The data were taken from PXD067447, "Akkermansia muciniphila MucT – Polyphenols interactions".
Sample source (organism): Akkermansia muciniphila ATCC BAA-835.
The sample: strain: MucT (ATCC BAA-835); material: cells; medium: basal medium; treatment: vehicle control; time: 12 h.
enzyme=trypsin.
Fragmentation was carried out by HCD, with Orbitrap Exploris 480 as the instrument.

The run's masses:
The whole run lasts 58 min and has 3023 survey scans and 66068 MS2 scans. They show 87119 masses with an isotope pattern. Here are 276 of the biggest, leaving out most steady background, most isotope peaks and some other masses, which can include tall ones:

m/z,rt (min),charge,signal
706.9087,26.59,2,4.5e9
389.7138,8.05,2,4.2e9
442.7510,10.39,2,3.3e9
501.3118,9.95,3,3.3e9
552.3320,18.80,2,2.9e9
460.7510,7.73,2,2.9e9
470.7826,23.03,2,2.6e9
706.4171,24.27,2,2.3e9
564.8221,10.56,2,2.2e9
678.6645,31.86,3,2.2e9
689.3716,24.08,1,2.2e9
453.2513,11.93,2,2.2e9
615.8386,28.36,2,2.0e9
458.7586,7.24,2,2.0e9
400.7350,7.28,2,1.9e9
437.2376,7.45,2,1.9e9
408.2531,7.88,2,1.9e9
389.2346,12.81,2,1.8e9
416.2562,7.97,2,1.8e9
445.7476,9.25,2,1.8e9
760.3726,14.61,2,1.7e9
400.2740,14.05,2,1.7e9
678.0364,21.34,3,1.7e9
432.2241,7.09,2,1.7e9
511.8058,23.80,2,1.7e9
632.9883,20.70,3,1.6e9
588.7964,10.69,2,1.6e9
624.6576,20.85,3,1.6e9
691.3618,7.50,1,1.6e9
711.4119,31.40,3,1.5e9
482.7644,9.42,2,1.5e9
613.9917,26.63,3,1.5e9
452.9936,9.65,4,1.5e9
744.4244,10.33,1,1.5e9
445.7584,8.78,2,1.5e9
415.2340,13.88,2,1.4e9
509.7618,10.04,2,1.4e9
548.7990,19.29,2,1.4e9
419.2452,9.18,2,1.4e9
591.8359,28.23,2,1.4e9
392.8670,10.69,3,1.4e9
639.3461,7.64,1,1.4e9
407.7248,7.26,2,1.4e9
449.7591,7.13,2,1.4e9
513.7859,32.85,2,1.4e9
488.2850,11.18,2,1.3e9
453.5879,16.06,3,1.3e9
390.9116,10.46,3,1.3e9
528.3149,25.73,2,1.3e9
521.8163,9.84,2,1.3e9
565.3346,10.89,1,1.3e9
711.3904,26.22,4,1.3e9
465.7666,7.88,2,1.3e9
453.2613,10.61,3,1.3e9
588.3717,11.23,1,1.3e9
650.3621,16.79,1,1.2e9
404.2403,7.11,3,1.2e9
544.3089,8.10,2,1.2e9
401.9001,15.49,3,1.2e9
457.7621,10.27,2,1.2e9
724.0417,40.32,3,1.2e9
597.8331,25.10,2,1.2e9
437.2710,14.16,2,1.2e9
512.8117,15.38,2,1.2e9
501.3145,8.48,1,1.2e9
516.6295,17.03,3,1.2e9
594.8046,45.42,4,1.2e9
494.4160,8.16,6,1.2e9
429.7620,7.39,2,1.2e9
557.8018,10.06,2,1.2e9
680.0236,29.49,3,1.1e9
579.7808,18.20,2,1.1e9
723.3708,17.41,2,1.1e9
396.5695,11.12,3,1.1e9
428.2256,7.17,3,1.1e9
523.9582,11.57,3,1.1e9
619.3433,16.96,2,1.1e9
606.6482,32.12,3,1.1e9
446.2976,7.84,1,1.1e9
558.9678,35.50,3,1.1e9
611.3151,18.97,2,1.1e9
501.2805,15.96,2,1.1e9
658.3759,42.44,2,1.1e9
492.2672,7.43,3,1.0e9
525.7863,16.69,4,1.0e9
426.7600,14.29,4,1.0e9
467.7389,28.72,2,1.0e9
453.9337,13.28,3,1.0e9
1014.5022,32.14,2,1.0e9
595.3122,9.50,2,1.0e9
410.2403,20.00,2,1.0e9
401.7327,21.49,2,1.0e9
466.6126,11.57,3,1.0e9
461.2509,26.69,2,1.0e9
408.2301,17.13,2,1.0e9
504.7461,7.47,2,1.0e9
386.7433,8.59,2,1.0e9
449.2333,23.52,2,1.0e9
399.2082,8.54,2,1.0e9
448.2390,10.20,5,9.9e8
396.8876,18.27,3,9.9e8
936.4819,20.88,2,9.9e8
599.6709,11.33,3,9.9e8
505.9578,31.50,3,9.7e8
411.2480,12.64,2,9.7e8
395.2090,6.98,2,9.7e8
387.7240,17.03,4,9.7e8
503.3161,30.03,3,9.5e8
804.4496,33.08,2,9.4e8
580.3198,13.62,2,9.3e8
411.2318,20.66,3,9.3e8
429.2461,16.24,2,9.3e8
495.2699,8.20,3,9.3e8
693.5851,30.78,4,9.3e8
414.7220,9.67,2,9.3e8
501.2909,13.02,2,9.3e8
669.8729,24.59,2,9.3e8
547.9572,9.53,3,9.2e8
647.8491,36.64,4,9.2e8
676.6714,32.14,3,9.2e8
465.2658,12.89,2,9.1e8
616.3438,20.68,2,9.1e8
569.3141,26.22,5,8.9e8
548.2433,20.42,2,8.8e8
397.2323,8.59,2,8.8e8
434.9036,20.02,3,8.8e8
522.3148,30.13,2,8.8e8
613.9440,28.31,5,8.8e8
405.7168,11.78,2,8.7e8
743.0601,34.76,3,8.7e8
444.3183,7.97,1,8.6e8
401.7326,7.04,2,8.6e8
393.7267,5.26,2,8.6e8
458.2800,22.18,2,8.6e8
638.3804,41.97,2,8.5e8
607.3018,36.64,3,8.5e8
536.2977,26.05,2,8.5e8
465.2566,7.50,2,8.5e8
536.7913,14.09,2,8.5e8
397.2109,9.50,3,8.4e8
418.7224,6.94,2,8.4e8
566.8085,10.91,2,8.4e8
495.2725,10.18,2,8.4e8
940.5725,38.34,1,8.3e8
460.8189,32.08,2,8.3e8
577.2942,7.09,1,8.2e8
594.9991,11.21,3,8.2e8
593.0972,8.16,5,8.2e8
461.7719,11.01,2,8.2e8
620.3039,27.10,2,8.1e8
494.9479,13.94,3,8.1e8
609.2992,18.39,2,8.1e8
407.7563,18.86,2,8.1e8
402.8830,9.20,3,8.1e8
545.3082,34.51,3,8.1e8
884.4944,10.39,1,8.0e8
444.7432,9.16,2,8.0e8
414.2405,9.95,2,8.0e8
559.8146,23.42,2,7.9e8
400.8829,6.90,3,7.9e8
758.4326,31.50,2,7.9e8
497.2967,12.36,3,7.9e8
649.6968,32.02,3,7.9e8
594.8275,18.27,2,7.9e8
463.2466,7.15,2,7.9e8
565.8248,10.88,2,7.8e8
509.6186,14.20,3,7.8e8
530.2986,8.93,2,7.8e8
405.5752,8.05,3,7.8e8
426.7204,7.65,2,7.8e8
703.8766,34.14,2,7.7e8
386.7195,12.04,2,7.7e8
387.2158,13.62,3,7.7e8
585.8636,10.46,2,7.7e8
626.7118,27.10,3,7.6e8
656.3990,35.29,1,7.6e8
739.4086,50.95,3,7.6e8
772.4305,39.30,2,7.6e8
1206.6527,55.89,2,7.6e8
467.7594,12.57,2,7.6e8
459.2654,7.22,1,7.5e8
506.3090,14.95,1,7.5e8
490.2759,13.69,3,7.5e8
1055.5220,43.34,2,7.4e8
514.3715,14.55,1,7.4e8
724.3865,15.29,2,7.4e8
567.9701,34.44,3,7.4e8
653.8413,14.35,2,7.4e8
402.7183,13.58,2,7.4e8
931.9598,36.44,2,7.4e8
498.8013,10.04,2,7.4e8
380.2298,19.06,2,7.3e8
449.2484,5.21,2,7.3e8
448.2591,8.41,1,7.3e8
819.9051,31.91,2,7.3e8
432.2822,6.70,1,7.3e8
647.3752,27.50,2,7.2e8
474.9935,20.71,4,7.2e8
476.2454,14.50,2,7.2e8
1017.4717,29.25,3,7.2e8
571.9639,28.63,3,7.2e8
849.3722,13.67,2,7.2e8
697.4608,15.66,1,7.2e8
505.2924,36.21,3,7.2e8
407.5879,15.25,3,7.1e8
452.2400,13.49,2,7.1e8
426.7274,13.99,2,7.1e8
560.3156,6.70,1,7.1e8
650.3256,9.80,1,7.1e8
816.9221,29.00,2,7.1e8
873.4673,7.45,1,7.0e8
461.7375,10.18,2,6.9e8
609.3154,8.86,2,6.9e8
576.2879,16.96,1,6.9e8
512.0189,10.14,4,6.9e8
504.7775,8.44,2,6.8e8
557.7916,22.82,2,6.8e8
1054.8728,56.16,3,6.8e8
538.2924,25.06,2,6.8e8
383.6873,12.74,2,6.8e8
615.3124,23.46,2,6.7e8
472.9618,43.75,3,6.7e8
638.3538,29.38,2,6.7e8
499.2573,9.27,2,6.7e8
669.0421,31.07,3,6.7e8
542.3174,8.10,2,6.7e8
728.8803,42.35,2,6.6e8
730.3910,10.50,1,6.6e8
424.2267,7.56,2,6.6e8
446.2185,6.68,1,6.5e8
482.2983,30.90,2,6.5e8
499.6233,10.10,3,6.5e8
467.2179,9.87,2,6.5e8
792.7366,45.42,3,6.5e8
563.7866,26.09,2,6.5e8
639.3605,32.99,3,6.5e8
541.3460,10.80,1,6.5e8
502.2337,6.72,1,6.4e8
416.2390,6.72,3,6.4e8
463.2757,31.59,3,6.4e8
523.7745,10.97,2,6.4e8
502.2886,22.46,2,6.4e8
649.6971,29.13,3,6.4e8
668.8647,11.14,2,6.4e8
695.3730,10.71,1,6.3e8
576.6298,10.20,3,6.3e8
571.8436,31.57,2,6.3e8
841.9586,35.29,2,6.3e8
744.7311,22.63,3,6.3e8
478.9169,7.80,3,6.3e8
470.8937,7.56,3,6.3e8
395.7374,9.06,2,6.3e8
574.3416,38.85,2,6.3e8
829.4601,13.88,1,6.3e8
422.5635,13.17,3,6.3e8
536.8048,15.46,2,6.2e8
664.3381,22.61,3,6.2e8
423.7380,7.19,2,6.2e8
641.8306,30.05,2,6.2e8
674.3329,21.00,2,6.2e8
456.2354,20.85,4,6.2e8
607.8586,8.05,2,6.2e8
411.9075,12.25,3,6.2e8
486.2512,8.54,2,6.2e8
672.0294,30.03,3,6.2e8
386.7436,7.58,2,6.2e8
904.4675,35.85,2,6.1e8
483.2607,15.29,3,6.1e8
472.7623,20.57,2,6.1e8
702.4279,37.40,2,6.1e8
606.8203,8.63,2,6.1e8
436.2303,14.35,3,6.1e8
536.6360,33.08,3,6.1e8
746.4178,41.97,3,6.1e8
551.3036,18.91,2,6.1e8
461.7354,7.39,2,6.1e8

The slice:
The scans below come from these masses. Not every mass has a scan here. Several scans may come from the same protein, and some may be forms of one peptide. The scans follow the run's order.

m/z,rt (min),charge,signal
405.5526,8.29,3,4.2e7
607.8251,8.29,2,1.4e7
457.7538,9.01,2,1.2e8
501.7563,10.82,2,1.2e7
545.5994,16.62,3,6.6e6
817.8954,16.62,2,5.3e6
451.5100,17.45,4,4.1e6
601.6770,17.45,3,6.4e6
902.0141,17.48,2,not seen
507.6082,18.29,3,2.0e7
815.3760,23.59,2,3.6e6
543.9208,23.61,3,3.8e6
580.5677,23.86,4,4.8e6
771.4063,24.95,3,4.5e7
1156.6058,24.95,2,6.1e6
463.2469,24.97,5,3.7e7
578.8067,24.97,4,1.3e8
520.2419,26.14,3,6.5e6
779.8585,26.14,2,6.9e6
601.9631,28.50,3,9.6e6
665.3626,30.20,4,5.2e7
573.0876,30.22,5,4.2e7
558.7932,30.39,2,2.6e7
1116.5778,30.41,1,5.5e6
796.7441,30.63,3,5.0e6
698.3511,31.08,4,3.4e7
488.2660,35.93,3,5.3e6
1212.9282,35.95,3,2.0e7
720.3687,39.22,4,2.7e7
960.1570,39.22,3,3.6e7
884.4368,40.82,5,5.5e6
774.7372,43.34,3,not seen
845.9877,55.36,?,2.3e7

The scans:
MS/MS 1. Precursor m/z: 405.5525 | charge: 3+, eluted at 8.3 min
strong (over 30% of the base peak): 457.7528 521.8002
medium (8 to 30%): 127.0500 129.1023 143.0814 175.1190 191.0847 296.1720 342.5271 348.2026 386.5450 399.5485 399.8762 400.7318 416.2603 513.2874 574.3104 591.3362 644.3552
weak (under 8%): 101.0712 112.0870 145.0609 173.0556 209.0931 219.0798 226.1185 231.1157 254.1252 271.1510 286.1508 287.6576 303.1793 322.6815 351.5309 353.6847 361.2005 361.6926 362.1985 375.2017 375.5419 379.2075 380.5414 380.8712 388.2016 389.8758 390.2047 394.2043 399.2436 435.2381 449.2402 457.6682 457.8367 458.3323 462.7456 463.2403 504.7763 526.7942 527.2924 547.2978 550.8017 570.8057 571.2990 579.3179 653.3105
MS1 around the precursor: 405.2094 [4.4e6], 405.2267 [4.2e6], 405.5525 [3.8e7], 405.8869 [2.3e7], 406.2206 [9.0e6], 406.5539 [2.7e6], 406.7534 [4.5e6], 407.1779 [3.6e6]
Candidate sequences:
#1 GDKNRPMLQR | very high, 99%
Peak labels:
101.0712 → imm(Q)
112.0870 → imm(R-NH3)
145.0609 → a2
173.0556 → b2
175.1190 → y1
271.1510 → int(NR)
286.1508 → b5(2+)
303.1793 → y2
322.6815 → y5(2+)
348.2026 → y8(3+)
386.5450 → y9(3+)
399.2436 → int(KNR)
399.5485 → precursor-H2O(3+)
399.8762 → precursor-NH3(3+)
400.7318 → y6(2+)
416.2603 → y3
449.2402 → y7-NH3(2+)
457.7528 → y7(2+)
513.2874 → y8-NH3(2+)
521.8002 → y8(2+)
547.2978 → y4
570.8057 → y9-NH3(2+)
571.2990 → b5
579.3179 → y9(2+)
644.3552 → y5

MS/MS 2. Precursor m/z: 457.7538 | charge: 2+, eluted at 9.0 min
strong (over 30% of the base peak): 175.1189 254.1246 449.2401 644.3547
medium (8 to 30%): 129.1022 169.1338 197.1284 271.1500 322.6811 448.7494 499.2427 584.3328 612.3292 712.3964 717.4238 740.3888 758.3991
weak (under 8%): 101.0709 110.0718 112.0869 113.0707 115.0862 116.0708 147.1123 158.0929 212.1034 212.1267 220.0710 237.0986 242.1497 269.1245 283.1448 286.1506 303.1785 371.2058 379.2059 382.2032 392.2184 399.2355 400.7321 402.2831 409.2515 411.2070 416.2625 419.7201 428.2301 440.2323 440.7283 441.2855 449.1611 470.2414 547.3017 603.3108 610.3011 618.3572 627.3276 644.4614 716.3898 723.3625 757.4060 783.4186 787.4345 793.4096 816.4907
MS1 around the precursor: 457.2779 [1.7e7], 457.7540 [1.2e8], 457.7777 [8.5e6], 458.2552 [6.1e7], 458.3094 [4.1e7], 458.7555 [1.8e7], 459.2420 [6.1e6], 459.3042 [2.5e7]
Against scan 1, the neutral mass is about 300.14 Da lighter. Recurring here: scan 1's y1, y2, y3, y4, y5, y5(2+) and y6(2+). Shifted by that mass: that scan's b5 to 271.1500 (b2 here).
Candidate sequences:
#1 NRPMLQR | very high, 99%
Peak labels:
101.0709 → imm(Q)
112.0869 → imm(R-NH3)
158.0929 → y1-NH3
175.1189 → y1
242.1497 → int(LQ)
254.1246 → b2-NH3
271.1500 → b2
286.1506 → y2-NH3
303.1785 → y2
322.6811 → y5(2+)
392.2184 → y6-NH3(2+)
399.2355 → y3-NH3
400.7321 → y6(2+)
416.2625 → y3
448.7494 → precursor-H2O(2+)
449.2401 → precursor-NH3(2+)
470.2414 → int(PMLQ)
499.2427 → b4
547.3017 → y4
584.3328 → a5
612.3292 → b5
627.3276 → y5-NH3
644.3547 → y5
712.3964 → a6
723.3625 → b6-NH3
740.3888 → b6

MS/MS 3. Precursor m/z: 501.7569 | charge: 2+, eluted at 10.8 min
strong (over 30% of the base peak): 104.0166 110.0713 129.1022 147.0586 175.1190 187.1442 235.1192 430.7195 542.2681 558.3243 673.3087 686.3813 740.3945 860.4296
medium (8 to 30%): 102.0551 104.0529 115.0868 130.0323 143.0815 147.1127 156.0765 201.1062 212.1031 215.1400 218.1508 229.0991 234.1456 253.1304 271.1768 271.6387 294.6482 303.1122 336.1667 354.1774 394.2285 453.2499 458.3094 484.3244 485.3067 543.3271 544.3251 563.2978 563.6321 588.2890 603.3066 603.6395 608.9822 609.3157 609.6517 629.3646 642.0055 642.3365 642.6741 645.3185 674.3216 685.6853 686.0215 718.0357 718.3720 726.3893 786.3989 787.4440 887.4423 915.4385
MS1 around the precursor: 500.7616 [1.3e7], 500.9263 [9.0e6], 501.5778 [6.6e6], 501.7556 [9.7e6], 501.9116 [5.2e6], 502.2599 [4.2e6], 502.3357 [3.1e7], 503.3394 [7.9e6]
Candidate sequences:
#1 AAC(+71.04)GAPNLSK | high, 90%
Peak labels:
115.0868 → a2
129.1022 → y1-H2O
143.0815 → b2
147.1127 → y1
234.1456 → y2
430.7195 → y8(2+)
558.3243 → y5
629.3646 → y6
686.3813 → y7
860.4296 → y8

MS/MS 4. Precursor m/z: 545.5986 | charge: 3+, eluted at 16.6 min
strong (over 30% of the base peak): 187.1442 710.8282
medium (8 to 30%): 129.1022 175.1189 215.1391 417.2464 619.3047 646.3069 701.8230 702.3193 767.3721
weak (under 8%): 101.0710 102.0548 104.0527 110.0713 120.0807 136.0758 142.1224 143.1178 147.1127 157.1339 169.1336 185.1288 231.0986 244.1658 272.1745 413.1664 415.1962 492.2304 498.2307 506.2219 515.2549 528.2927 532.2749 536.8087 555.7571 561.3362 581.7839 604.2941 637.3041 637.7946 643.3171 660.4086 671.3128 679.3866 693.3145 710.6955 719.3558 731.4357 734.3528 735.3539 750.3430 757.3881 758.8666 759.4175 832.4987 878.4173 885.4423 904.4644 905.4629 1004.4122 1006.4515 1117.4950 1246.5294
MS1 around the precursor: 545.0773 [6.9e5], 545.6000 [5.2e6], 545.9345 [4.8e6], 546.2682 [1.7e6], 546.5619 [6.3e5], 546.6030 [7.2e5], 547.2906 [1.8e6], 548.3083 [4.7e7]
Candidate sequences:
#1 TLEERQQMSDLER | very high, 99%
Peak labels:
101.0710 → imm(Q)
102.0548 → imm(E)
104.0527 → imm(M)
175.1189 → y1
187.1442 → a2
215.1391 → b2
415.1962 → int(EER)
417.2464 → y3
532.2749 → y4
581.7839 → y9(2+)
619.3047 → y5
637.3041 → y10-H2O(2+)
637.7946 → y10-NH3(2+)
646.3069 → y10(2+)
701.8230 → y11-H2O(2+)
702.3193 → y11-NH3(2+)
710.8282 → y11(2+)
750.3430 → y6
757.3881 → b6
758.8666 → y12-NH3(2+)
767.3721 → y12(2+)
885.4423 → b7
1006.4515 → y8

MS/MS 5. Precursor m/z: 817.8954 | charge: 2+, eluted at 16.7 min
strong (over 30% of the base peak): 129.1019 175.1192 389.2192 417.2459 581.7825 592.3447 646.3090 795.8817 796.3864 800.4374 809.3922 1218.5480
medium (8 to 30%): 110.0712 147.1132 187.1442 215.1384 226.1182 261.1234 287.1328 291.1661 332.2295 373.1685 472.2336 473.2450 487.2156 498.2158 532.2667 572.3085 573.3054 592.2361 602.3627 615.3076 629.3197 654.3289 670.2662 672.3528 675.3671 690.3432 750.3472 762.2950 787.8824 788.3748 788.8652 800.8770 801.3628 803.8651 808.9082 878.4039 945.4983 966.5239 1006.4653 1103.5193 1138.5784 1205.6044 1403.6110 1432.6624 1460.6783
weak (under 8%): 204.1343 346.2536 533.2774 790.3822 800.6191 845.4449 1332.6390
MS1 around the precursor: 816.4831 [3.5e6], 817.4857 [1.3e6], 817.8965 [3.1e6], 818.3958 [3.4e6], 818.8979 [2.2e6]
The same neutral mass as scan 4, in a different charge state and at about the same time. Recurring here: that scan's b2, y1, y3, y4, y6, y8, y9(2+) and y10(2+).
Candidate sequences:
#1 TLEERQQMSDLER | very high, 99%
Peak labels:
175.1192 → y1
187.1442 → a2
215.1384 → b2
287.1328 → y2-NH3
417.2459 → y3
532.2667 → y4
581.7825 → y9(2+)
629.3197 → b5
646.3090 → y10(2+)
750.3472 → y6
809.3922 → precursor-NH3(2+)
878.4039 → y7
1006.4653 → y8
1103.5193 → b9
1218.5480 → b10
1403.6110 → y11-NH3
1460.6783 → b12

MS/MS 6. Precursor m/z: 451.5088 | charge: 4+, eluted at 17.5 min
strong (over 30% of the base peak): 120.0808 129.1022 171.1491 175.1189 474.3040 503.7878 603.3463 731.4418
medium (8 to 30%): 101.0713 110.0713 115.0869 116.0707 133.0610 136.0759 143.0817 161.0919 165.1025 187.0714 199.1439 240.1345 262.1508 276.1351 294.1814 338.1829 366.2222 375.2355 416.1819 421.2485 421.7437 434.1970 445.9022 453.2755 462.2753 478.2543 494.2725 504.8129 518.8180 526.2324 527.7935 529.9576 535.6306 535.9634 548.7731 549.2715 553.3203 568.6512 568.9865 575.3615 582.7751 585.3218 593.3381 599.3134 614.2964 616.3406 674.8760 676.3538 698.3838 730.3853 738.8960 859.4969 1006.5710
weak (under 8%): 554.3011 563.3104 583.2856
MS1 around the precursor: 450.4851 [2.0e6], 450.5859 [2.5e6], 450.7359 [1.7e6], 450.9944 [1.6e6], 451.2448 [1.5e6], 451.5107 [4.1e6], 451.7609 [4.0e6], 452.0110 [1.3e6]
Candidate sequences:
#1 VVKENQVFQKEVISR | very high, 99%
Peak labels:
101.0713 → imm(Q)
120.0808 → imm(F)
171.1491 → a2
175.1189 → y1
199.1439 → b2
262.1508 → y2
276.1351 → int(FQ)
366.2222 → y6(2+)
375.2355 → y3
421.2485 → y7-H2O(2+)
421.7437 → y7-NH3(2+)
474.3040 → y4
503.7878 → y8(2+)
527.7935 → b9-H2O(2+)
535.6306 → y13(3+)
535.9634 → y13(3+) isotope
553.3203 → y9(2+)
568.6512 → y14(3+)
568.9865 → y14(3+) isotope
603.3463 → y5
698.3838 → b6
730.3853 → y12-NH3(2+)
731.4418 → y6
738.8960 → y12(2+)
859.4969 → y7
1006.5710 → y8

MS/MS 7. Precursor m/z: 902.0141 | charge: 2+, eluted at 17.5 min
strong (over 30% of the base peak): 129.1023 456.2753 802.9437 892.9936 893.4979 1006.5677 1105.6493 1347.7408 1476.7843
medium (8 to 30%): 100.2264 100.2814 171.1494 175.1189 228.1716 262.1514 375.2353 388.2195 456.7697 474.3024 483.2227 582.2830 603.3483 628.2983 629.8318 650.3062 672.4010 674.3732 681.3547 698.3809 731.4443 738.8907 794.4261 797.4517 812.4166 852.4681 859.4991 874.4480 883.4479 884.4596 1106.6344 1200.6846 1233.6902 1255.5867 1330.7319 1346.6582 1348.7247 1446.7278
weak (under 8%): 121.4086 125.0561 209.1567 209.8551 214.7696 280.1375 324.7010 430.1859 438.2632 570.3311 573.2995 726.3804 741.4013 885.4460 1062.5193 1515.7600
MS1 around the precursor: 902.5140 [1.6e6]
The same neutral mass as scan 6, at another charge and at about the same time. The peaks in common include that scan's y2, y3, y4, y5, y6, y7, y8 and y12(2+).
Candidate sequences:
#1 VVKENQVFQKEVISR | very high, 99%
Peak labels:
171.1494 → a2
175.1189 → y1
228.1716 → int(VK)
262.1514 → y2
375.2353 → y3
438.2632 → b4-H2O
456.2753 → b4
474.3024 → y4
570.3311 → b5
603.3483 → y5
674.3732 → y11(2+)
681.3547 → b6-NH3
698.3809 → b6
731.4443 → y6
738.8907 → y12(2+)
794.4261 → y13-NH3(2+)
797.4517 → b7
802.9437 → y13(2+)
852.4681 → y14(2+)
859.4991 → y7
892.9936 → precursor-H2O(2+)
893.4979 → precursor-NH3(2+)
1006.5677 → y8
1105.6493 → y9
1200.6846 → b10
1233.6902 → y10
1330.7319 → y11-NH3
1347.7408 → y11
1476.7843 → y12

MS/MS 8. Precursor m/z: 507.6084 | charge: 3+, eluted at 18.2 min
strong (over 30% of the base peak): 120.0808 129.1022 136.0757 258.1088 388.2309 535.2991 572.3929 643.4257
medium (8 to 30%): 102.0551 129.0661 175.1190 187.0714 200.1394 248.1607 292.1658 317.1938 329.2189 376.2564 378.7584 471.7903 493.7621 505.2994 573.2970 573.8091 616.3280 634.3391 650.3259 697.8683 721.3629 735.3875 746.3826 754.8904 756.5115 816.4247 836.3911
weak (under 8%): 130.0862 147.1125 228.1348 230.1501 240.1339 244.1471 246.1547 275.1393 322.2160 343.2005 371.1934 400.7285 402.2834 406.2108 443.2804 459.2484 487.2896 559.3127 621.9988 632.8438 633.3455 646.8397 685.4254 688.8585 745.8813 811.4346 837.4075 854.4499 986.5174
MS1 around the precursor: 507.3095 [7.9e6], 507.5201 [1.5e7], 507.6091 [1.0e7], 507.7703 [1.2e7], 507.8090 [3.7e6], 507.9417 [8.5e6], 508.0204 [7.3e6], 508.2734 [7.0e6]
Candidate sequences:
#1 SKKEVLDADFAAAR | very high, 99%
Peak labels:
102.0551 → imm(E)
120.0808 → imm(F)
175.1190 → y1
228.1348 → b4-H2O(2+)
246.1547 → y2
317.1938 → y3
388.2309 → y4
400.7285 → b7(2+)
493.7621 → b9(2+)
535.2991 → y5
650.3259 → y6
685.4254 → b6
721.3629 → y7
836.3911 → y8
986.5174 → b9
Probable second peptide in the scan: YKNLNGLRGEFTEEKTK (4+, m/z 507.52): y1 147.1125, y2 248.1607, b2 292.1658, y3 376.2564, b3 406.2108, y4 505.2994, y5 634.3391, y6 735.3875

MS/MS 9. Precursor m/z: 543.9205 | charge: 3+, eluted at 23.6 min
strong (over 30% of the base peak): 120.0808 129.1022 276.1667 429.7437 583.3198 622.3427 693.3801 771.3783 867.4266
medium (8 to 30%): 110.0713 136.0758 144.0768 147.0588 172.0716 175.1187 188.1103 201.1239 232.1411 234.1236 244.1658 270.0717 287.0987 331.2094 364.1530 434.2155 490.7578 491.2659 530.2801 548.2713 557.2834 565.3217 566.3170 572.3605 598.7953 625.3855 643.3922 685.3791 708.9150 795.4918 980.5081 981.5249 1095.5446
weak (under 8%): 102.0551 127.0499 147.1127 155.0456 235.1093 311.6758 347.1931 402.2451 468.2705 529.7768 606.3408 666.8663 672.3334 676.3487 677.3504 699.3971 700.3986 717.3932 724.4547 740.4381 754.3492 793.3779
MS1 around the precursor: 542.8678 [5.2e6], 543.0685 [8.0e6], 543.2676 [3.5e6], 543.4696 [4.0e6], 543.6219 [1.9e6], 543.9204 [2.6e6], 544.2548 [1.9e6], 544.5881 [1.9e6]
Candidate sequences:
#1 NGDFTDLC(+71.04)AGPHVGR | high, 90%
Peak labels:
110.0713 → imm(H)
120.0808 → imm(F)
144.0768 → a2
155.0456 → b2-NH3
172.0716 → b2
175.1187 → y1
232.1411 → y2
270.0717 → b3-NH3
287.0987 → b3
311.6758 → y6(2+)
331.2094 → y3
347.1931 → y7(2+)
364.1530 → int(DFT)
434.2155 → y8(2+)
468.2705 → y4
490.7578 → y9(2+)
548.2713 → y10(2+)
565.3217 → y5
598.7953 → y11(2+)
622.3427 → y6
672.3334 → y12(2+)
676.3487 → y7-NH3
693.3801 → y7
867.4266 → y8
980.5081 → y9
1095.5446 → y10

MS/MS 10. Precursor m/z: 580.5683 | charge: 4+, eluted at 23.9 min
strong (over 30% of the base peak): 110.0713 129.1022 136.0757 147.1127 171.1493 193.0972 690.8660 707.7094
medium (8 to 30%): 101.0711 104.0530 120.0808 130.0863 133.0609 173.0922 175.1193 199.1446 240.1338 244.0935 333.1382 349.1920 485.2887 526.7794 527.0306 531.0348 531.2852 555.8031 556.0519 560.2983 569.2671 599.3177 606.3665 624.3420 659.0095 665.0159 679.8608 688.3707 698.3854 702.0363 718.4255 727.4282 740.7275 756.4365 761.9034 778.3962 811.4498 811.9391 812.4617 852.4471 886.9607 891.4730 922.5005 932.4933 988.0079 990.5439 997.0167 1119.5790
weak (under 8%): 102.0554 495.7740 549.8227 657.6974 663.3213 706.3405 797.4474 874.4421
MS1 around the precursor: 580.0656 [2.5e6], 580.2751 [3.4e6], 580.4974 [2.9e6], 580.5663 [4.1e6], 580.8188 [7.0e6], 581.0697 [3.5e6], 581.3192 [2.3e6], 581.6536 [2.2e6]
Compared with scan 7, the neutral mass is about 516.23 Da heavier. The peaks in common include that scan's b6 and b7. Shifted by that mass, divided by the ion's charge: that scan's y2 to 778.3962 (y7 here), y3 to 891.4730 (y8 here), y4 to 990.5439 (y9 here), y5 to 1119.5790 (y10 here), y11(2+) to 932.4933 (y16(2+) here).
Candidate sequences:
#1 VVKENQVFQKEVISRADAMK | very high, 99%
Peak labels:
101.0711 → imm(Q)
102.0554 → imm(E)
104.0530 → imm(M)
120.0808 → imm(F)
129.1022 → y1-H2O
130.0863 → y1-NH3
147.1127 → y1
171.1493 → a2
199.1446 → b2
244.0935 → int(EN)
349.1920 → y3
495.7740 → y9(2+)
531.0348 → y18(4+)
531.2852 → y18(4+) isotope
555.8031 → y19(4+)
556.0519 → y19(4+) isotope
560.2983 → y10(2+)
624.3420 → y11(2+)
657.6974 → b17(3+)
665.0159 → y17(3+)
679.8608 → y12-NH3(2+)
688.3707 → y12(2+)
698.3854 → b6
707.7094 → y18(3+)
740.7275 → y19(3+)
761.9034 → y13(2+)
778.3962 → y7
797.4474 → b7
811.4498 → y14(2+)
874.4421 → y8-NH3
891.4730 → y8
932.4933 → y16(2+)
988.0079 → y17-H2O(2+)
990.5439 → y9
997.0167 → y17(2+)
1119.5790 → y10

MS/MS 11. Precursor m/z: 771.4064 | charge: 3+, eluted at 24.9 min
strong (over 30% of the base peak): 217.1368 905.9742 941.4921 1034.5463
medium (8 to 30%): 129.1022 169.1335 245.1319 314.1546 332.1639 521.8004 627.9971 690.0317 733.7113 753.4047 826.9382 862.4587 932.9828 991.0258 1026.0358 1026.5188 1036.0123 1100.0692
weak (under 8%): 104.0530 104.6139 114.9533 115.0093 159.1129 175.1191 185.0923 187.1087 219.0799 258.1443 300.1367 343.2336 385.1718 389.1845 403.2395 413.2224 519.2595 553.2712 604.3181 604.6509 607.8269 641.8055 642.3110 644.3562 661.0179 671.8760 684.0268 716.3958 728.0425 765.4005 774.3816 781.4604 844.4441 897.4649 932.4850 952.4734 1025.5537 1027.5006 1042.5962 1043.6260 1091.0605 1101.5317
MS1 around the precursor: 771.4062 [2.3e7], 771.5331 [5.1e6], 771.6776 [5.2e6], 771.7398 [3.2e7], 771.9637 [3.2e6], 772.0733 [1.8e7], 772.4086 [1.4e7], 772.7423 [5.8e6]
Relative to scan 1, the neutral mass is about 1097.56 Da heavier. The peaks in common include that scan's y1, y5 and y8(2+).
Candidate sequences:
#1 IMSVASAFYKGDKNRPMLQR | very high, 99%
Peak labels:
104.0530 → imm(M)
159.1129 → int(SV-CO)
175.1191 → y1
187.1087 → int(SV)
217.1368 → a2
219.0799 → int(MS)
245.1319 → b2
258.1443 → int(SVA)
314.1546 → b3-H2O
332.1639 → b3
389.1845 → int(MSVA)
413.2224 → b4-H2O
521.8004 → y8(2+)
607.8269 → y10(2+)
644.3562 → y5
661.0179 → y17(3+)
671.8760 → y11(2+)
690.0317 → y18(3+)
733.7113 → y19(3+)
753.4047 → y12(2+)
765.4005 → precursor-H2O(3+)
826.9382 → y13(2+)
862.4587 → y14(2+)
897.4649 → y7-NH3
905.9742 → y15(2+)
932.4850 → y16-H2O(2+)
932.9828 → y16-NH3(2+)
941.4921 → y16(2+)
991.0258 → y17(2+)
1026.0358 → y18-NH3(2+)
1034.5463 → y18(2+)
1042.5962 → y8
1091.0605 → y19-H2O(2+)
1100.0692 → y19(2+)

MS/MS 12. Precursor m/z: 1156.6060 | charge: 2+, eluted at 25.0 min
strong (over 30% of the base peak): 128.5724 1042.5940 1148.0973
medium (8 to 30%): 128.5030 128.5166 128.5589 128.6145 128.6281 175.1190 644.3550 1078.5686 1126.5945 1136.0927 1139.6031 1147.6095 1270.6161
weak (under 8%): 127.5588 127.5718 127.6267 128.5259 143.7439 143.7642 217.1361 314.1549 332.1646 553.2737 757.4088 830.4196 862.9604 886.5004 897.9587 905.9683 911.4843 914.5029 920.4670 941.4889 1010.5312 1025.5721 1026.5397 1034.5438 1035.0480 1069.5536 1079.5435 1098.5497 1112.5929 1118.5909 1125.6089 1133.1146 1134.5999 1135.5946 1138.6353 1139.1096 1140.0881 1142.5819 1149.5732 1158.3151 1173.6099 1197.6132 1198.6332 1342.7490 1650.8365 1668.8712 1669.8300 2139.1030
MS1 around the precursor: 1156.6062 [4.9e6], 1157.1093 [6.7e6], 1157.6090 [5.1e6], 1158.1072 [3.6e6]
Same neutral mass as scan 11, in a different charge state and at about the same time. The peaks in common include that scan's b3, y1, y5, y8, y15(2+), y16(2+) and y18(2+).
Candidate sequences:
#1 IMSVASAFYKGDKNRPMLQR | very high, 99%
Peak labels:
175.1190 → y1
217.1361 → a2
314.1549 → b3-H2O
332.1646 → b3
644.3550 → y5
905.9683 → y15(2+)
914.5029 → y7
941.4889 → y16(2+)
1025.5721 → y8-NH3
1034.5438 → y18(2+)
1035.0480 → y18(2+) isotope
1042.5940 → y8
1069.5536 → b19(2+)
1139.6031 → y9-H2O
1147.6095 → precursor-H2O(2+)
1148.0973 → precursor-NH3(2+)
1197.6132 → y10-NH3
1270.6161 → b12
1342.7490 → y11
1650.8365 → b15-H2O
1668.8712 → b15

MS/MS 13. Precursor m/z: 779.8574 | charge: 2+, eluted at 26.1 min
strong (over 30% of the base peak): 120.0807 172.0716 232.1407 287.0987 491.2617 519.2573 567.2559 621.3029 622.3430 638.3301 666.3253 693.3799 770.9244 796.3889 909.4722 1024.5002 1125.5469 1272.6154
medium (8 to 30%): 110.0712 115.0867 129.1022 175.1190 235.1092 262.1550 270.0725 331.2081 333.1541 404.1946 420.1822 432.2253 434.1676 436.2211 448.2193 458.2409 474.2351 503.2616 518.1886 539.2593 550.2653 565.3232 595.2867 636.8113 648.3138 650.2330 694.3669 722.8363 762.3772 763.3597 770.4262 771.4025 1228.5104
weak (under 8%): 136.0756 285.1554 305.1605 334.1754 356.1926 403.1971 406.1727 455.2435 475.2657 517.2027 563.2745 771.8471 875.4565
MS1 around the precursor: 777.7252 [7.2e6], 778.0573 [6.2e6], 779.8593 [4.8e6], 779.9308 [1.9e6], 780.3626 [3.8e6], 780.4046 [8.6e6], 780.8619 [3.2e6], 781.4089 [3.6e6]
Against scan 9, this peptide measures about 71.04 Da lighter. The peaks in common include that scan's b2, b3, y1, y2, y3, y5, y6 and y7. Shifted by that mass, divided by the ion's charge: scan 9's y8 to 796.3889, y9 to 909.4722, y9(2+) to 455.2435, y10 to 1024.5002, y11(2+) to 563.2745.
Candidate sequences:
#1 NGDFTDLCAGPHVGR | very high, 99%
Peak labels:
110.0712 → imm(H)
120.0807 → imm(F)
172.0716 → b2
175.1190 → y1
232.1407 → y2
270.0725 → b3-NH3
287.0987 → b3
331.2081 → y3
406.1727 → a4
434.1676 → b4
455.2435 → y9(2+)
517.2027 → b5-H2O
518.1886 → b5-NH3
563.2745 → y11(2+)
565.3232 → y5
622.3430 → y6
636.8113 → y12(2+)
693.3799 → y7
722.8363 → y14(2+)
796.3889 → y8
909.4722 → y9
1024.5002 → y10
1125.5469 → y11
1228.5104 → b12
1272.6154 → y12

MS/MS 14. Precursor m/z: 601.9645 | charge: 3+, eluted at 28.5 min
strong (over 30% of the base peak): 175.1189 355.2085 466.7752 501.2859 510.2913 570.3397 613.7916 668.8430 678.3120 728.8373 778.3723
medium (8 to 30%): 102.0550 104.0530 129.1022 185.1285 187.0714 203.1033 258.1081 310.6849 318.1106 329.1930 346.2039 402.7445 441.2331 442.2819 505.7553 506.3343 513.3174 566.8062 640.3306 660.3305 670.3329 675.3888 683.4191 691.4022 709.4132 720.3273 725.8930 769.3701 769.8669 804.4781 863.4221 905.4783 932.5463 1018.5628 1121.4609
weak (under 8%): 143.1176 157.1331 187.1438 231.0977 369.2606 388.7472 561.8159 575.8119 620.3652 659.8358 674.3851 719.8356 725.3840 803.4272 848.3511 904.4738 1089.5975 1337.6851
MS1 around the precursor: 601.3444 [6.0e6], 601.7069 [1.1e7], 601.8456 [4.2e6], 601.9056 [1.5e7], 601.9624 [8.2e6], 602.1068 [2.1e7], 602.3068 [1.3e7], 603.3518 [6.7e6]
Candidate sequences:
#1 ADAMKMAESGELGALGPR | very high, 99%
Peak labels:
102.0550 → imm(E)
104.0530 → imm(M)
175.1189 → y1
187.0714 → b2
258.1081 → b3
318.1106 → int(DAM)
329.1930 → y3
442.2819 → y4
513.3174 → y5
570.3397 → y6
683.4191 → y7
1121.4609 → b11
Probable second peptide in the scan: RLVHNALQSMEGIVTESEEGDSRYKR (5+, m/z 601.71): b3 369.2606, b5 620.3652, b6 691.4022, y5 709.4132, b8 932.5463

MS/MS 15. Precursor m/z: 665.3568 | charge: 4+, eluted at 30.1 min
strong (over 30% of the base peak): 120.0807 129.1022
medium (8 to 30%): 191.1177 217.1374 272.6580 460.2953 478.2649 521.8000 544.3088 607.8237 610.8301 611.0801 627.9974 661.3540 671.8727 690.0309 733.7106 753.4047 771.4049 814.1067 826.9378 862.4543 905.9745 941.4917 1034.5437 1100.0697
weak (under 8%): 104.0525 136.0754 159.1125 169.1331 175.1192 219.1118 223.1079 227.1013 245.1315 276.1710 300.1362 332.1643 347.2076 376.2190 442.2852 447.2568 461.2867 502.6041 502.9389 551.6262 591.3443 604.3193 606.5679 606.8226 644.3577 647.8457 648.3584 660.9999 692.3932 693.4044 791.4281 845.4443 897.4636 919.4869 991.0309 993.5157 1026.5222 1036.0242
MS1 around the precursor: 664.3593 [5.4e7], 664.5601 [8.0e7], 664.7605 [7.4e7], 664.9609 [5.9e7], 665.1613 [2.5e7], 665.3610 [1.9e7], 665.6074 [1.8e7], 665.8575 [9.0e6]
Against scan 12, this peptide measures about 346.20 Da heavier. Recurring here: scan 12's y1, y5, y15(2+), y16(2+) and y18(2+).
Candidate sequences:
#1 AFKIMSVASAFYKGDKNRPMLQR | very high, 99%
Peak labels:
104.0525 → imm(M)
120.0807 → imm(F)
136.0754 → imm(Y)
175.1192 → y1
191.1177 → a2
217.1374 → int(IM-CO)
219.1118 → b2
245.1315 → int(IM)
276.1710 → int(FK)
332.1643 → int(IMS)
347.2076 → b3
442.2852 → b4-H2O
460.2953 → b4
502.6041 → y12(3+)
502.9389 → y12(3+) isotope
521.8000 → y8(2+)
551.6262 → y13(3+)
604.3193 → y15(3+)
607.8237 → y10(2+)
610.8301 → y21(4+)
611.0801 → y21(4+) isotope
627.9974 → y16(3+)
644.3577 → y5
671.8727 → y11(2+)
690.0309 → y18(3+)
733.7106 → y19(3+)
753.4047 → y12(2+)
771.4049 → y20(3+)
814.1067 → y21(3+)
826.9378 → y13(2+)
862.4543 → y14(2+)
897.4636 → y7-NH3
905.9745 → y15(2+)
941.4917 → y16(2+)
991.0309 → y17(2+)
1034.5437 → y18(2+)
1100.0697 → y19(2+)
Probable second peptide in the scan: SYKVLTPEEAASLIKHGHHIGLSGFTPAGTAK (5+, m/z 664.36): y4 376.2190, y5 447.2568, b4 478.2649, y6 544.3088

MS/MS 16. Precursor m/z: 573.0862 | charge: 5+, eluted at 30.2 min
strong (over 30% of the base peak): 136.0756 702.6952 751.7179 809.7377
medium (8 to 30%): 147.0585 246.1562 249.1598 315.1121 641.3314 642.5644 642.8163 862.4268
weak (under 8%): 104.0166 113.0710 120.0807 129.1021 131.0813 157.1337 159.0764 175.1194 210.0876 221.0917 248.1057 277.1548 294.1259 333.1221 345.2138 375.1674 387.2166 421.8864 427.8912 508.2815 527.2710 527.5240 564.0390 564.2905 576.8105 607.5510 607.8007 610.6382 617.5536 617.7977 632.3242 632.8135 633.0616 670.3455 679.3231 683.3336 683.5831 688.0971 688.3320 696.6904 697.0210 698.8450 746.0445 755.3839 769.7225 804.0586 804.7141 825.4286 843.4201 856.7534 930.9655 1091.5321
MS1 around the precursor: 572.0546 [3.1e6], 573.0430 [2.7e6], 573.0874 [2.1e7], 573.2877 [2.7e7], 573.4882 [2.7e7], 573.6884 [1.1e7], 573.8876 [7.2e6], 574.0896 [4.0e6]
Candidate sequences:
#1 IYGTC(+71.04)FPNRTQLDEHLERLEEAR | moderate, 75%
Peak labels:
120.0807 → imm(F)
131.0813 → int(GT-CO)
136.0756 → imm(Y)
159.0764 → int(GT)
175.1194 → y1
221.0917 → int(YG)
246.1562 → y2
249.1598 → a2
277.1548 → b2
315.1121 → int(GTC(+71.04)-H2O)
333.1221 → int(GTC(+71.04))
387.2166 → y6(2+)
427.8912 → y10(3+)
508.2815 → y8(2+)
576.8105 → y9(2+)
632.3242 → y15(3+)
632.8135 → y10-NH3(2+)
641.3314 → y10(2+)
670.3455 → y16(3+)
698.8450 → y11(2+)
702.6952 → y17(3+)
751.7179 → y18(3+)
755.3839 → y12(2+)
809.7377 → y19(3+)
843.4201 → y20(3+)
862.4268 → y21(3+)

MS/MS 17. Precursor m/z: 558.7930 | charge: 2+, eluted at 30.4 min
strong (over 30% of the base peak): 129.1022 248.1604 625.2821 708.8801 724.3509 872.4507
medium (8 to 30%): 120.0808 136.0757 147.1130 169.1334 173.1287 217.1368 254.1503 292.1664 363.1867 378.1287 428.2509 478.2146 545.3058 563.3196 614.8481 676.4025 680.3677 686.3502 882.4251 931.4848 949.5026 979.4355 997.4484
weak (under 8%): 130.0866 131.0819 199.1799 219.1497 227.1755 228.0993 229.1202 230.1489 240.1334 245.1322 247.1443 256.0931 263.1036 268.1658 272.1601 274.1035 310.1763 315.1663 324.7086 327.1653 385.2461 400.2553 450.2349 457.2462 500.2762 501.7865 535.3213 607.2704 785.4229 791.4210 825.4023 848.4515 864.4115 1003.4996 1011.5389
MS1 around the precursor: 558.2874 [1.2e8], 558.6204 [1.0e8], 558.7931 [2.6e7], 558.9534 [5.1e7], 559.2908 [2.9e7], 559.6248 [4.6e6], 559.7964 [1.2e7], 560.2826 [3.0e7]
Candidate sequences:
#1 IMSVASAFYK | very high, 99%
Peak labels:
120.0808 → imm(F)
129.1022 → y1-H2O
130.0866 → y1-NH3
136.0757 → imm(Y)
147.1130 → y1
217.1368 → a2
245.1322 → b2
310.1763 → y2
457.2462 → y3
686.3502 → y6
785.4229 → y7
872.4507 → y8
1003.4996 → y9
Probable second peptide in the scan: YKGTLLDGTVFDDTK (3+, m/z 558.29): y2 248.1604, b2 292.1664, y3 363.1867, b4 450.2349, y4 478.2146, b5 563.3196, y5 625.2821, b6 676.4025, y6 724.3509, y7 825.4023, b8 848.4515, y8 882.4251, b9 949.5026, y9 997.4484

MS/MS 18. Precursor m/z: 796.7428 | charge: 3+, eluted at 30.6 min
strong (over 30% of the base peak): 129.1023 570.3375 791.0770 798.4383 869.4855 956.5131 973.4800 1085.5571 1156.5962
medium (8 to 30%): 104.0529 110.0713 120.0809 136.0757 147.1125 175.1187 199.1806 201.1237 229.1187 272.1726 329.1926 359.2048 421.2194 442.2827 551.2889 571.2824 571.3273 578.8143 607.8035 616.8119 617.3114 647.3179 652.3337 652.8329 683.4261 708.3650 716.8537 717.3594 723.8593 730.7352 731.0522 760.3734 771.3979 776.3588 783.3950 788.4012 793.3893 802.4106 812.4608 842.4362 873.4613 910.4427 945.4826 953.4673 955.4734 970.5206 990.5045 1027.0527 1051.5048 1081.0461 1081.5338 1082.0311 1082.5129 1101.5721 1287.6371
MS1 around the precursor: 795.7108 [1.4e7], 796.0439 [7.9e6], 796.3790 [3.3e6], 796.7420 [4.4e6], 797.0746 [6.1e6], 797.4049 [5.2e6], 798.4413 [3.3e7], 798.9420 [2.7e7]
Against scan 14, the neutral mass is about 584.33 Da heavier. Shared peaks include that scan's y1, y3, y4, y6 and y7. Moved by the same mass: that scan's b2 to 771.3979 (b7 here), b3 to 842.4362 (b8 here).
Candidate sequences:
#1 EVISRADAMKMAESGELGALGPR | very high, 99%
Peak labels:
104.0529 → imm(M)
175.1187 → y1
201.1237 → a2
229.1187 → b2
272.1726 → y2
329.1926 → y3
442.2827 → y4
551.2889 → b10(2+)
570.3375 → y6
607.8035 → b11-H2O(2+)
616.8119 → b11(2+)
617.3114 → b11(2+) isotope
652.3337 → b12(2+)
652.8329 → b12(2+) isotope
683.4261 → y7
708.3650 → y14(2+)
716.8537 → b13(2+)
760.3734 → b14(2+)
771.3979 → b7
812.4608 → y8
842.4362 → b8
869.4855 → y9
945.4826 → a9
955.4734 → b9-H2O
956.5131 → y10
973.4800 → b9
1085.5571 → y11
1101.5721 → b10
1156.5962 → y12
1287.6371 → y13

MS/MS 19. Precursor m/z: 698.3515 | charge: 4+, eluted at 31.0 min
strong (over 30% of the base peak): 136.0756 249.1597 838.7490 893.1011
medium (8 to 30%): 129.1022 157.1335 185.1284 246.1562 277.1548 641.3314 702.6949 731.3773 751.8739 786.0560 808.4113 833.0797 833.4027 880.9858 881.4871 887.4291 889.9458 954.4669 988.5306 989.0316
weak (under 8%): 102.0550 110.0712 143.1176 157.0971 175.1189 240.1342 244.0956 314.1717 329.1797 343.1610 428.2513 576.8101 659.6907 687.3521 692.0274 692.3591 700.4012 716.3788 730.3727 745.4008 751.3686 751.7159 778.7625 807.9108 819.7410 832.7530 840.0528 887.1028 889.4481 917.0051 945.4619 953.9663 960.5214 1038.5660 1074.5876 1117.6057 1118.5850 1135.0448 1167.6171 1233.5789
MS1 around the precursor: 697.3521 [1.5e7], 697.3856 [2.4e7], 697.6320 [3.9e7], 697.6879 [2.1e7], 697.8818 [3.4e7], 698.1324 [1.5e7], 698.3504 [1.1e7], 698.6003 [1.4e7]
Candidate sequences:
#1 IYGTCFPNRTQLDEHLERLEEAR | high, 90%
Peak labels:
102.0550 → imm(E)
110.0712 → imm(H)
136.0756 → imm(Y)
175.1189 → y1
246.1562 → y2
249.1597 → a2
277.1548 → b2
576.8101 → y9(2+)
641.3314 → y10(2+)
702.6949 → y17(3+)
751.7159 → y18(3+)
786.0560 → y19(3+)
819.7410 → y20(3+)
838.7490 → y21(3+)
893.1011 → y22(3+)

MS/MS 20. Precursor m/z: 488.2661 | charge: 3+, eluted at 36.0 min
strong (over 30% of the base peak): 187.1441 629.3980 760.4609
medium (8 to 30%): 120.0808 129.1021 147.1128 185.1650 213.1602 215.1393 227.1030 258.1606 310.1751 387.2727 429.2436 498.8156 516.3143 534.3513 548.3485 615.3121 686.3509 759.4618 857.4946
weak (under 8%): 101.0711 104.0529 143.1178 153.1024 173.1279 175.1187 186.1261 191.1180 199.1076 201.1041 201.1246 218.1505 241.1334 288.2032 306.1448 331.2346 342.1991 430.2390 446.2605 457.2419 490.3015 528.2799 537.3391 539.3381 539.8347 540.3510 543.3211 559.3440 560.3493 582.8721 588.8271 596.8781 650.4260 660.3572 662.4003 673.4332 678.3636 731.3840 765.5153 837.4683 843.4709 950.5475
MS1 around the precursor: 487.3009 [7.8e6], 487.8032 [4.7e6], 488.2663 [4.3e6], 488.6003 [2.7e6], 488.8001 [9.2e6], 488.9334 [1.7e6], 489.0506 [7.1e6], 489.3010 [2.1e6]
Against scan 17, the neutral mass is about 346.21 Da heavier. The peaks in common include that scan's y1, y2, y3 and y6.
Candidate sequences:
#1 AFKIMSVASAFYK | high, 90%
Peak labels:
104.0529 → imm(M)
120.0808 → imm(F)
129.1021 → y1-H2O
147.1128 → y1
191.1180 → a2
201.1041 → b2-H2O
310.1751 → y2
457.2419 → y3
528.2799 → y4
615.3121 → y5
660.3572 → b6-H2O
678.3636 → b6
686.3509 → y6
Probable second peptide in the scan: KIGQLKLTNVPMLEVLR (4+, m/z 488.80): y1 175.1187, y2 288.2032, y3 387.2727, y4 516.3143, b5 540.3510, y5 629.3980, y7 857.4946

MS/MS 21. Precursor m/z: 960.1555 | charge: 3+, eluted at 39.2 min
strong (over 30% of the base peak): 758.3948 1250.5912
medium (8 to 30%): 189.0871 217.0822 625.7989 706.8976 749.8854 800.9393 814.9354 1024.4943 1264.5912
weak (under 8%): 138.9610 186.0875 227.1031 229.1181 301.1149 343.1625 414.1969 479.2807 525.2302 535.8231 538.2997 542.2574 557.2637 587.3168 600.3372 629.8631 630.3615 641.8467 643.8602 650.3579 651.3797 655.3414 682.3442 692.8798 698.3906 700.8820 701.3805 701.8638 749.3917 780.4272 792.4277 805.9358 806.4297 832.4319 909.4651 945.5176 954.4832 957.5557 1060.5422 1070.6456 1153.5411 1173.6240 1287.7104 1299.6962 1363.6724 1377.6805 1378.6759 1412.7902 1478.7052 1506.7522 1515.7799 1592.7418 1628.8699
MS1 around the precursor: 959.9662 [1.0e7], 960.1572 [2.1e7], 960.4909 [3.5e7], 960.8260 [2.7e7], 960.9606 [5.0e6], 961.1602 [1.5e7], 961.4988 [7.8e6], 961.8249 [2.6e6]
Candidate sequences:
#1 SEPSRFKIDLLNDIPEDEEISLYR | very high, 99%
Peak labels:
189.0871 → a2
217.0822 → b2
227.1031 → int(EP)
229.1181 → int(ID)
343.1625 → int(LND)
538.2997 → y4
557.2637 → b5
587.3168 → b10(2+)
625.7989 → y10(2+)
643.8602 → b11(2+)
651.3797 → y5
682.3442 → y11(2+)
700.8820 → b12(2+)
701.3805 → b12(2+) isotope
749.3917 → b13-H2O(2+)
749.8854 → b13-NH3(2+)
758.3948 → b13(2+)
780.4272 → y6
805.9358 → b14-H2O(2+)
806.4297 → b14-NH3(2+)
814.9354 → b14(2+)
832.4319 → b7
909.4651 → y7
945.5176 → b8
954.4832 → precursor-NH3(3+)
1024.4943 → y8
1060.5422 → b9
1153.5411 → y9
1173.6240 → b10
1250.5912 → y10
1363.6724 → y11
1478.7052 → y12
1515.7799 → b13
1592.7418 → y13
1628.8699 → b14
Probable second peptide in the scan: NADIQLPVVEMSVDSACK (2+, m/z 959.98): b2 186.0875, b3 301.1149, b4 414.1969, b5 542.2574, b6 655.3414, y12 1264.5912, y13 1377.6805

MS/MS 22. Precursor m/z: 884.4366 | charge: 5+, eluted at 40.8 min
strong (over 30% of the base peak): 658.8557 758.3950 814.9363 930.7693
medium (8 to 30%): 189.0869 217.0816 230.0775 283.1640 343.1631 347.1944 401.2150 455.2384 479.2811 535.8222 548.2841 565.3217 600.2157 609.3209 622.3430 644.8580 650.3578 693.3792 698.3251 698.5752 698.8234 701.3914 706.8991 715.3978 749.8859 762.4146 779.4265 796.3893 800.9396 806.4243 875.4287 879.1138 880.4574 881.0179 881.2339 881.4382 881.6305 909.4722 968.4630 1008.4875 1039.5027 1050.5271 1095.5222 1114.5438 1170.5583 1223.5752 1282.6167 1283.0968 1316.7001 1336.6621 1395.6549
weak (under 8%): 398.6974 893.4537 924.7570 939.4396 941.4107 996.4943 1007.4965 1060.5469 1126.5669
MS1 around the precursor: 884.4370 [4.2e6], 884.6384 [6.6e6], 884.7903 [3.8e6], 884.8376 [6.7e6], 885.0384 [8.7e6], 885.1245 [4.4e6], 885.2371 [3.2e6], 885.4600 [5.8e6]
Against scan 21, the neutral mass is about 1539.70 Da heavier. Recurring here: that scan's b2, b9, b13(2+) and b14(2+). Moved by the same mass, divided by the ion's charge: that scan's y10(2+) to 1395.6549 (y25(2+) here).
Candidate sequences:
#1 SEPSRFKIDLLNDIPEDEEISLYRNGDFTDLCAGPHVGR | high, 90%
Peak labels:
189.0869 → a2
217.0816 → b2
230.0775 → int(ND)
283.1640 → y5(2+)
343.1631 → int(LND)
347.1944 → y7(2+)
398.6974 → y8(2+)
455.2384 → y9(2+)
565.3217 → y5
600.2157 → int(PEDEE)
622.3430 → y6
693.3792 → y7
749.8859 → b13-NH3(2+)
758.3950 → b13(2+)
796.3893 → y8
806.4243 → b14-NH3(2+)
814.9363 → b14(2+)
881.0179 → precursor-NH3(5+)
909.4722 → y9
930.7693 → y25(3+)
939.4396 → y17(2+)
968.4630 → y26(3+)
1039.5027 → y19(2+)
1060.5469 → b9
1114.5438 → b19(2+)
1170.5583 → b30(3+)
1395.6549 → y25(2+)
Probable second peptide in the scan: MSLKRDEFPLVIQSDMTLFPER (3+, m/z 884.79): y3 401.2150, y4 548.2841, y6 762.4146, y7 893.4537, b8 1007.4965, y8 1008.4875, y9 1095.5222, y10 1223.5752, b11 1316.7001, y11 1336.6621

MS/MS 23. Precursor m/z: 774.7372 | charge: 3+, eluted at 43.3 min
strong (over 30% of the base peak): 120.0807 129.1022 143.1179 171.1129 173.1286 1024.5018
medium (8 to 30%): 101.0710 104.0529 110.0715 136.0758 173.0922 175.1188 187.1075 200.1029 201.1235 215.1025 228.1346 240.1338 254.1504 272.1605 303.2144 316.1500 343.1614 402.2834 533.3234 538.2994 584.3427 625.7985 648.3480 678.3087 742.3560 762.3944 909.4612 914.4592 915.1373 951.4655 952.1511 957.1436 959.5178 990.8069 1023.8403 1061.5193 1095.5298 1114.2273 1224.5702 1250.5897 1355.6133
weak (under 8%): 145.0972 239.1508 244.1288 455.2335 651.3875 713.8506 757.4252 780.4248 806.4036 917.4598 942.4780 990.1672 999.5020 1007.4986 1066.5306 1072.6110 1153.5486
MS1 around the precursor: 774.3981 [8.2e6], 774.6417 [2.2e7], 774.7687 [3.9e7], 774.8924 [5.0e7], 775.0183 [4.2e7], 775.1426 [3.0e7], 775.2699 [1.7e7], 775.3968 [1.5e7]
Relative to scan 21, the neutral mass is about 556.25 Da lighter. The peaks in common include scan 21's y4, y5, y6, y7, y8, y9, y10 and y10(2+). Moved by the same mass: that scan's b13 to 959.5178 (b8 here), b14 to 1072.6110 (b9 here).
Candidate sequences:
#1 FKIDLLNDIPEDEEISLYR | very high, 99%
Peak labels:
120.0807 → imm(F)
136.0758 → imm(Y)
175.1188 → y1
244.1288 → b4-NH3(2+)
343.1614 → int(LND)
455.2335 → y7(2+)
538.2994 → y4
625.7985 → y10(2+)
651.3875 → y5
780.4248 → y6
909.4612 → y7
942.4780 → b8-NH3
959.5178 → b8
1024.5018 → y8
1072.6110 → b9
1153.5486 → y9
1250.5897 → y10

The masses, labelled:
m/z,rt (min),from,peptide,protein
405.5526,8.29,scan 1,GDKNRPMLQR,thrS
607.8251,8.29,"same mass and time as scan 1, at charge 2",GDKNRPMLQR,thrS
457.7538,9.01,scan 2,NRPMLQR,thrS
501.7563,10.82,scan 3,AAC(+71.04)GAPNLSK,Uncharacterized protein (B2UQT1)
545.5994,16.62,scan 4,TLEERQQMSDLER,thrS
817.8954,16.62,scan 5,TLEERQQMSDLER,thrS
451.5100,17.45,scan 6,VVKENQVFQKEVISR,thrS
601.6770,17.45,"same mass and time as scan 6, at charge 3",VVKENQVFQKEVISR,thrS
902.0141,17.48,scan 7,VVKENQVFQKEVISR,thrS
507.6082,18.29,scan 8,SKKEVLDADFAAAR,Uncharacterized protein (B2UQT1)
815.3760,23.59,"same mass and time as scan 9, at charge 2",NGDFTDLC(+71.04)AGPHVGR,thrS
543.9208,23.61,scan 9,NGDFTDLC(+71.04)AGPHVGR,thrS
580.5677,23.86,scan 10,VVKENQVFQKEVISRADAMK,thrS
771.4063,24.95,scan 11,IMSVASAFYKGDKNRPMLQR,thrS
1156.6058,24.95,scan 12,IMSVASAFYKGDKNRPMLQR,thrS
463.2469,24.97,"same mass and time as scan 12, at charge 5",IMSVASAFYKGDKNRPMLQR,thrS
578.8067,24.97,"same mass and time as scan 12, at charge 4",IMSVASAFYKGDKNRPMLQR,thrS
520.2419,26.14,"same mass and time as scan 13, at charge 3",NGDFTDLCAGPHVGR,thrS
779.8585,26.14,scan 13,NGDFTDLCAGPHVGR,thrS
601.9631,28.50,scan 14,ADAMKMAESGELGALGPR,thrS
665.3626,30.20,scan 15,AFKIMSVASAFYKGDKNRPMLQR,thrS
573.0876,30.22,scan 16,IYGTC(+71.04)FPNRTQLDEHLERLEEAR (uncertain),"thrS, if the peptide is right"
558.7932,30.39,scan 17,IMSVASAFYK,thrS
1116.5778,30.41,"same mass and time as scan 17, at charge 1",IMSVASAFYK,thrS
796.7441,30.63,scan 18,EVISRADAMKMAESGELGALGPR,thrS
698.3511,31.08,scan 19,IYGTCFPNRTQLDEHLERLEEAR,thrS
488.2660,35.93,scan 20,AFKIMSVASAFYK,thrS
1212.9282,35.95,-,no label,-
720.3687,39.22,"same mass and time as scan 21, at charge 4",SEPSRFKIDLLNDIPEDEEISLYR,thrS
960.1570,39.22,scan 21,SEPSRFKIDLLNDIPEDEEISLYR,thrS
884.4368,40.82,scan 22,SEPSRFKIDLLNDIPEDEEISLYRNGDFTDLCAGPHVGR,thrS
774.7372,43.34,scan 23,FKIDLLNDIPEDEEISLYR,thrS
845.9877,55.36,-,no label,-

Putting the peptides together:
- Scans 1, 2, 4, 5, 6, 7, 9, 10, 11, 12, 13, 14, 15, 17, 18, 19, 20, 21, 22 and 23: 16 peptides of Threonine--tRNA ligase (thrS, B2UMJ4). These scans cover residues 9-21, 78-149 and 155-200 of its 630 residues. Scan 16 may belong here too.
- Scans 3 and 8: 2 peptides of Uncharacterized protein (Amuc_0987, B2UQT1). These scans cover residues 4-17 and 81-90 of its 90 residues.